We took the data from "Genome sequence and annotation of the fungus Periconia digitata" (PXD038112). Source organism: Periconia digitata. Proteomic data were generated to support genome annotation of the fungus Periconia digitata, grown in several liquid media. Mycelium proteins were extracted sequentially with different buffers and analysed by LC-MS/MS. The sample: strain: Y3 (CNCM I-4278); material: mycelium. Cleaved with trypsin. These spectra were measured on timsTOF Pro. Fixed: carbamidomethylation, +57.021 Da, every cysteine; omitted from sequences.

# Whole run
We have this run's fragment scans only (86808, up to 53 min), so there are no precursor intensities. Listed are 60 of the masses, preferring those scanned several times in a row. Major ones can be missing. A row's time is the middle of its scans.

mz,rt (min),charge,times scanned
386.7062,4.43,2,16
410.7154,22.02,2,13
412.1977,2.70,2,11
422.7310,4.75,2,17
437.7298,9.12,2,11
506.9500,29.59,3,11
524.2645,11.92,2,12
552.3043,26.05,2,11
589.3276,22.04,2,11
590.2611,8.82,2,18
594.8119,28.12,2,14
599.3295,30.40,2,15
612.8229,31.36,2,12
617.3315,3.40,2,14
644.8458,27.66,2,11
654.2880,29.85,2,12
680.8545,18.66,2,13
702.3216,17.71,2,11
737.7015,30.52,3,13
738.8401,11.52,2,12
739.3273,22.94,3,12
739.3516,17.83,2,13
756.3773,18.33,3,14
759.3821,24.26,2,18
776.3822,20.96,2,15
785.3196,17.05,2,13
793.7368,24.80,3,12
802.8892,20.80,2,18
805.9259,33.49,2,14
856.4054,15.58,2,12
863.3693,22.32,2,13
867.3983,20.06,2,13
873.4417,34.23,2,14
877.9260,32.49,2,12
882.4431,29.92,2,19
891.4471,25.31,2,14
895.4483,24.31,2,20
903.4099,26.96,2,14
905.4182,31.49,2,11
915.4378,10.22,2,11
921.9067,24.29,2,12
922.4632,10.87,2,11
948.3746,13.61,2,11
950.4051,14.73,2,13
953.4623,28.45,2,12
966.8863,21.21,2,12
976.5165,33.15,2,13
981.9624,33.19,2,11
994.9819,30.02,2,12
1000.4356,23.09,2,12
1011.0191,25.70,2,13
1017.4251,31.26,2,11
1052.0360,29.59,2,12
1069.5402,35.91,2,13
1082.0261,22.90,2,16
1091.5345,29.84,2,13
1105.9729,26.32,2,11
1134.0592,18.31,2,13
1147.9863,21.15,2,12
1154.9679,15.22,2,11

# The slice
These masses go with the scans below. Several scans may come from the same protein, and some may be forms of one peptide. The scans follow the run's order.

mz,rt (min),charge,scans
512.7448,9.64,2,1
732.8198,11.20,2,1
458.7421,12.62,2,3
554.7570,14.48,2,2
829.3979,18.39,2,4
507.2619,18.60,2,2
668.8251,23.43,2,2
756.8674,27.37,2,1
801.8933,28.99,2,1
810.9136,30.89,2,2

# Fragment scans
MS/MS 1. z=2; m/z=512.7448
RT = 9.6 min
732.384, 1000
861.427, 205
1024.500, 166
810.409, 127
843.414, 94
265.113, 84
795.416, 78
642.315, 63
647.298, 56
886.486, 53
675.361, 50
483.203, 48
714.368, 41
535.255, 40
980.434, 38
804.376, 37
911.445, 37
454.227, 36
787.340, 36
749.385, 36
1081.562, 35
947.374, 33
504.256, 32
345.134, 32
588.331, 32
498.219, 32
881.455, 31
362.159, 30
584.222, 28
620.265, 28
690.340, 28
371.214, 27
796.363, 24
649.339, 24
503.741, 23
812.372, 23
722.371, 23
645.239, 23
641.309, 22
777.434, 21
Peak identities: y5 at 588.331, y6 +S at 675.361, y7 +G at 732.384, y8 +E at 861.427, y7-H2O at 714.368, y8-H2O at 843.414, a2 at 265.113, precursor-H2O++ at 503.741, precursor at 1024.500
Putative peptide: YEGSEAQLK
Confidence: highly likely, 85%
Alternatives: another sequence or form - less likely, 15%
Protein: Nucleoprotein TPR/MLP1 domain-containing protein (PDIGIT_LOCUS3805, A0A9W4U7B5)

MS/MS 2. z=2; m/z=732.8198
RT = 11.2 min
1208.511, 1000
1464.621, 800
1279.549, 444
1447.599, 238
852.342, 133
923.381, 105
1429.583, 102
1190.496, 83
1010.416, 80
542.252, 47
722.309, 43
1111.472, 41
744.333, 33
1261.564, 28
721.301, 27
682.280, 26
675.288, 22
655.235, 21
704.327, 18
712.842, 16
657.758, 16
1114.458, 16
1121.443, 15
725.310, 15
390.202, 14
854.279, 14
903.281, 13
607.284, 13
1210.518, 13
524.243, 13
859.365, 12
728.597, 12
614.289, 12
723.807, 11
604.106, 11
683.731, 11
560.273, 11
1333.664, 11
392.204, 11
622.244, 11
Peak identities: y4 at 390.202, y7 +DES at 721.301, y8 +M at 852.342, y9 +A at 923.381, y10 +S at 1010.416, y11 +T at 1111.472, y12 +P at 1208.511, y13 +A at 1279.549, b6 at 542.252, b8 +AM at 744.333, b9 +D at 859.365, y12-H2O at 1190.496, y13-H2O at 1261.564, b6-H2O at 524.243, precursor-H2O++ at 723.807, precursor at 1464.621
Putative peptide: GQAPTSAMDESTGGR
Confidence: almost certain, 99%
Protein: Nucleoprotein TPR/MLP1 domain-containing protein (PDIGIT_LOCUS3805, A0A9W4U7B5)

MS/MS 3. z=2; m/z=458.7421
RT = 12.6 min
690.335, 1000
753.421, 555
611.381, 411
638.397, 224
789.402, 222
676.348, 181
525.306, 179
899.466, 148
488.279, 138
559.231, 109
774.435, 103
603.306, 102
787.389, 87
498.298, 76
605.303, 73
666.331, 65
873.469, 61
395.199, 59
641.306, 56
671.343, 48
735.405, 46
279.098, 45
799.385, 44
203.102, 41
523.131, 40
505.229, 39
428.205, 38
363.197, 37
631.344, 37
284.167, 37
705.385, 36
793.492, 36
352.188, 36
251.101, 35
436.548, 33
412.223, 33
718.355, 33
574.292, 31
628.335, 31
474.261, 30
Peak identities: y2 +HK at 284.167, y3 +Q at 412.223, y4 +L at 525.306, y5 +L at 638.397, y6 +D at 753.421, b2 +YD at 279.098, y3-NH3 at 395.199, y6-H2O at 735.405, a2 at 251.101
Putative peptide: YDLLQHK
Confidence: almost certain, 99%
Protein: Nucleoprotein TPR/MLP1 domain-containing protein (PDIGIT_LOCUS3805, A0A9W4U7B5)

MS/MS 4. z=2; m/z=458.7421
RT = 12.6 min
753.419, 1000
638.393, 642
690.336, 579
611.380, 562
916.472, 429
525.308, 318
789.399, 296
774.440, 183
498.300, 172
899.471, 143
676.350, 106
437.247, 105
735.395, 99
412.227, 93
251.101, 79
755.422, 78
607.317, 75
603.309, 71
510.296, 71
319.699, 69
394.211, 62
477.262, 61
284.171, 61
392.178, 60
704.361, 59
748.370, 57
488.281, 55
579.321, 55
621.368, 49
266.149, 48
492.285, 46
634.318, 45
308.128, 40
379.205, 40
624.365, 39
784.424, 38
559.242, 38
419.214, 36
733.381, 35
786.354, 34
Same precursor as scan 3 and at about the same time. The peaks in common include scan 3's y2, y3, y4, y5 and y6.
Peak identities: y2 +HK at 284.171, y3 +Q at 412.227, y4 +L at 525.308, y5 +L at 638.393, y5++ at 319.699, y6 +D at 753.419, b3 +YDL at 392.178, y5-NH3 at 621.368, a2 at 251.101, int. LQH at 379.205, int. LLQH at 492.285
Putative peptide: YDLLQHK
Confidence: almost certain, 98%
Protein: Nucleoprotein TPR/MLP1 domain-containing protein (PDIGIT_LOCUS3805, A0A9W4U7B5)

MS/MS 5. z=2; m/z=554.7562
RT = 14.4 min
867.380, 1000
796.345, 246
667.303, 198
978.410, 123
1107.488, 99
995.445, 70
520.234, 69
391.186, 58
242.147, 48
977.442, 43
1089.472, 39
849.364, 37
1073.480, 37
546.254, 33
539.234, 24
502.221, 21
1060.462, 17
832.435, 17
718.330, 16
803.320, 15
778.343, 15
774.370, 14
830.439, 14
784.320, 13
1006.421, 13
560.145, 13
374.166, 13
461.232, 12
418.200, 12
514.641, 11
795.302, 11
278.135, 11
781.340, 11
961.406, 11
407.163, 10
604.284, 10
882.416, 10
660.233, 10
Peak identities: y3 +SER at 391.186, y4 +E at 520.234, y5 +F at 667.303, y6 +E at 796.345, y7 +A at 867.380, y8 +Q at 995.445, b2 +LQ at 242.147, b6 at 718.330, y3-NH3 at 374.166, y4-H2O at 502.221, y6-H2O at 778.343, y7-H2O at 849.364, y8-H2O at 977.442, y8-NH3 at 978.410, precursor-NH3++ at 546.254
Putative peptide: LQAEFESER
Confidence: highly likely, 90%
Protein: Nucleoprotein TPR/MLP1 domain-containing protein (PDIGIT_LOCUS3805, A0A9W4U7B5)

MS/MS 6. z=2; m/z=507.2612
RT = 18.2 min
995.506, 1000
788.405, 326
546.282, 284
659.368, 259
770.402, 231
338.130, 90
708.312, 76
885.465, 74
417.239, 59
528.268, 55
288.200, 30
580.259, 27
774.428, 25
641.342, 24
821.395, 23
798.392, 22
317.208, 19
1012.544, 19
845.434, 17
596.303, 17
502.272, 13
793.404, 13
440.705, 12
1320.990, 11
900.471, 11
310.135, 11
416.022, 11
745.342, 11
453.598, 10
Peak identities: y2 +LR at 288.200, y3 +E at 417.239, y4 +E at 546.282, y5 +L at 659.368, y6 +E at 788.405, y7 +P at 885.465, y4-H2O at 528.268, y5-H2O at 641.342, y6-H2O at 770.402, b3-NH3 at 338.130, b5-NH3 at 580.259, b6-H2O at 708.312, b7-H2O at 821.395
Putative peptide: QPELEELR
Confidence: almost certain, 99%
Protein: Nucleoprotein TPR/MLP1 domain-containing protein (PDIGIT_LOCUS3805, A0A9W4U7B5)

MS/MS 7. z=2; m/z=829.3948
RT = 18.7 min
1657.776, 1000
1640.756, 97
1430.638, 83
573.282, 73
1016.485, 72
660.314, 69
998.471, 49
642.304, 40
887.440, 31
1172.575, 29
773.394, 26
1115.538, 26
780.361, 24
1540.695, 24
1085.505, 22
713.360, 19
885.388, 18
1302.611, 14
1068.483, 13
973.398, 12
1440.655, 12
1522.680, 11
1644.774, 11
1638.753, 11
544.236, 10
Peak identities: y5 at 573.282, y6 +S at 660.314, y7 +L at 773.394, y8 +N at 887.440, y9 +E at 1016.485, y10 +V at 1115.538, y11 +G at 1172.575, y13 +EE at 1430.638, b6 at 642.304, b8 +EN at 885.388, b9 +L at 998.471, b10 +S at 1085.505, b13 +PEE at 1440.655, y14-H2O at 1540.695, b10-NH3 at 1068.483, precursor at 1657.776
Putative peptide: VQEEGVENLSPEEAK
Confidence: almost certain, 99%
Protein: Nucleoprotein TPR/MLP1 domain-containing protein (PDIGIT_LOCUS3805, A0A9W4U7B5)

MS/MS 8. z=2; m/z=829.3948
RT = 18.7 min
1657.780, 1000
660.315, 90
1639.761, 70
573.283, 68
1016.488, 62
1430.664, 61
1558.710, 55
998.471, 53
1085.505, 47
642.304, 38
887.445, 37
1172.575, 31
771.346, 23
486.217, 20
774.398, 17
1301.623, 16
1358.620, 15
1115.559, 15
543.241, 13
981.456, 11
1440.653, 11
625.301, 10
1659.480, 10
The same precursor as scan 7 and at about the same time. The peaks in common include scan 7's b13, y5, y6, y8, y9, y10, y11 and y13.
Peak identities: y5 at 573.283, y6 +S at 660.315, y8 +NL at 887.445, y9 +E at 1016.488, y10 +V at 1115.559, y11 +G at 1172.575, y12 +E at 1301.623, y13 +E at 1430.664, y14 +Q at 1558.710, b4 at 486.217, b5 +G at 543.241, b6 +V at 642.304, b7 +E at 771.346, b9 +NL at 998.471, b10 +S at 1085.505, b13 +PEE at 1440.653, b9-NH3 at 981.456, precursor at 1657.780
Putative peptide: VQEEGVENLSPEEAK
Confidence: almost certain, 99%
Protein: Nucleoprotein TPR/MLP1 domain-containing protein (PDIGIT_LOCUS3805, A0A9W4U7B5)

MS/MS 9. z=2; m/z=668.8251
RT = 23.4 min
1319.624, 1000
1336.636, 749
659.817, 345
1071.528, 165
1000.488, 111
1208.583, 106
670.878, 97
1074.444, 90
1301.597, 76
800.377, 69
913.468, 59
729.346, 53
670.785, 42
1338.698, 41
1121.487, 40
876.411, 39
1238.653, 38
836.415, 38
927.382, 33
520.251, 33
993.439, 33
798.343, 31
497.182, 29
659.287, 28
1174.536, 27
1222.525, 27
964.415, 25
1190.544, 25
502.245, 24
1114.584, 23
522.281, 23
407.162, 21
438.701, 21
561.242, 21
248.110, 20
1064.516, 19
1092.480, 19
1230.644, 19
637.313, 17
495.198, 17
Peak identities: y4 at 522.281, y5 +D at 637.313, y6 +Y at 800.377, y7 +L at 913.468, y8 +S at 1000.488, y9 +A at 1071.528, y10 +H at 1208.583, b10 at 1190.544, b2-H2O at 248.110, b4-NH3 at 407.162, b5-NH3 at 520.251, b7-NH3 at 798.343, b8-NH3 at 927.382, b9-NH3 at 1074.444, precursor-H2O++ at 659.817, precursor at 1336.636
Putative peptide: QHASLYDEFVK
Confidence: almost certain, 99%
Protein: Nucleoprotein TPR/MLP1 domain-containing protein (PDIGIT_LOCUS3805, A0A9W4U7B5)

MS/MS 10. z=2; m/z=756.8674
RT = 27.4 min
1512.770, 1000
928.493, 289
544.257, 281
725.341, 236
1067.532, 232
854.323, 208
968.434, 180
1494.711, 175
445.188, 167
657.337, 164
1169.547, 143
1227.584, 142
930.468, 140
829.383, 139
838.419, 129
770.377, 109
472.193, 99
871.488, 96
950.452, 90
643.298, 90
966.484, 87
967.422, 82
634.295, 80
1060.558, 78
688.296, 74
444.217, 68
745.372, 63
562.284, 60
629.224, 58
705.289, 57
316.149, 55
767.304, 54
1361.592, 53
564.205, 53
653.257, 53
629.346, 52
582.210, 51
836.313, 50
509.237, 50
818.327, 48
Peak identities: y5 at 562.284, y6 +Y at 725.341, y7 +L at 838.419, y8 +Q at 966.484, y9 +T at 1067.532, y11++ +SM at 643.298, y4-NH3 at 444.217, y11-H2O++ at 634.295, b8-H2O at 770.377
Putative peptide: GGLSMTQLYTENAK
Confidence: highly likely, 90%
Protein: Nucleoprotein TPR/MLP1 domain-containing protein (PDIGIT_LOCUS3805, A0A9W4U7B5)

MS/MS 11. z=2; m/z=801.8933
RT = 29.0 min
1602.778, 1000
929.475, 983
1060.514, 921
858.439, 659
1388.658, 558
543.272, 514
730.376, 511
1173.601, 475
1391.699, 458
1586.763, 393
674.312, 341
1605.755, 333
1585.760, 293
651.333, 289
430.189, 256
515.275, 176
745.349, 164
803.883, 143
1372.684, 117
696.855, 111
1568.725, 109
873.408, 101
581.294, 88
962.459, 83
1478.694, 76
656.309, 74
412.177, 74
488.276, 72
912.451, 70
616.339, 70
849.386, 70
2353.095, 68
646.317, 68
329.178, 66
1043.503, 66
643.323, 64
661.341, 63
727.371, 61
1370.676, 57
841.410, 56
Peak identities: y4 at 488.276, y5 +Q at 616.339, y6 +N at 730.376, y7 +Q at 858.439, y8 +A at 929.475, y9 +M at 1060.514, y10 +L at 1173.601, y11++ +Q at 651.333, b4 at 430.189, b5 +L at 543.272, b6 +M at 674.312, b7 +A at 745.349, b8 +Q at 873.408, y7-NH3 at 841.410, y8-NH3 at 912.451, y9-NH3 at 1043.503, y12-H2O at 1370.676, b4-H2O at 412.177, b6-H2O at 656.309, a6 at 646.317, precursor at 1602.778, int. SQL at 329.178
Putative peptide: DVSQLMAQNQEALR
Confidence: almost certain, 99%
Protein: Nucleoprotein TPR/MLP1 domain-containing protein (PDIGIT_LOCUS3805, A0A9W4U7B5)

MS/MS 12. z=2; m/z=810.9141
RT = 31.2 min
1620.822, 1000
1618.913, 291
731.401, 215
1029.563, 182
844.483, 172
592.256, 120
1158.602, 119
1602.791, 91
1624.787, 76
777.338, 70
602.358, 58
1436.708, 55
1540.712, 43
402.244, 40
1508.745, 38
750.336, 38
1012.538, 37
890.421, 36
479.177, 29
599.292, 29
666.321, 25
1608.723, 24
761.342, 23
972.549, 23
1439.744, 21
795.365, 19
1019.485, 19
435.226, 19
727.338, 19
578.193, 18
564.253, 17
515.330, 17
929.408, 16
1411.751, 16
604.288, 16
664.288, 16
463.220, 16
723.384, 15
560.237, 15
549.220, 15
Peak identities: y3 +NLR at 402.244, y4 +L at 515.330, y5 +S at 602.358, y6 +E at 731.401, y7 +I at 844.483, y8 +Q at 972.549, y9 +G at 1029.563, y10 +E at 1158.602, y12 +DY at 1436.708, b4 at 463.220, b5 +E at 592.256, b7 +GQ at 777.338, b8 +I at 890.421, y9-NH3 at 1012.538, precursor at 1620.822, int. ADYE at 479.177
Putative peptide: LADYEGQIESLNLR
Confidence: almost certain, 99%
Protein: Nucleoprotein TPR/MLP1 domain-containing protein (PDIGIT_LOCUS3805, A0A9W4U7B5)

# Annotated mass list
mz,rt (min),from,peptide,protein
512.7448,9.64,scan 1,YEGSEAQLK,Nucleoprotein TPR/MLP1 domain-containing protein (A0A9W4U7B5)
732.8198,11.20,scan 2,GQAPTSAMDESTGGR,Nucleoprotein TPR/MLP1 domain-containing protein (A0A9W4U7B5)
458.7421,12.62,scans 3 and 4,YDLLQHK,Nucleoprotein TPR/MLP1 domain-containing protein (A0A9W4U7B5)
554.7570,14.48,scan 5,LQAEFESER,Nucleoprotein TPR/MLP1 domain-containing protein (A0A9W4U7B5)
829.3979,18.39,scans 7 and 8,VQEEGVENLSPEEAK,Nucleoprotein TPR/MLP1 domain-containing protein (A0A9W4U7B5)
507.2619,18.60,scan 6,QPELEELR,Nucleoprotein TPR/MLP1 domain-containing protein (A0A9W4U7B5)
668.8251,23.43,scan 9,QHASLYDEFVK,Nucleoprotein TPR/MLP1 domain-containing protein (A0A9W4U7B5)
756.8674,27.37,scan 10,GGLSMTQLYTENAK,Nucleoprotein TPR/MLP1 domain-containing protein (A0A9W4U7B5)
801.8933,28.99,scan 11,DVSQLMAQNQEALR,Nucleoprotein TPR/MLP1 domain-containing protein (A0A9W4U7B5)
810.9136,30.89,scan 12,LADYEGQIESLNLR,Nucleoprotein TPR/MLP1 domain-containing protein (A0A9W4U7B5)

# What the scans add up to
- Scans 1, 2, 3, 4, 5, 6, 7, 8, 9, 10, 11 and 12: 10 peptides of Nucleoprotein TPR/MLP1 domain-containing protein (PDIGIT_LOCUS3805, A0A9W4U7B5). These scans cover residues 333-341, 407-420, 450-457, 525-539, 574-587, 596-604, 622-635, 654-668, 747-753 and 767-777 of its 2158 residues.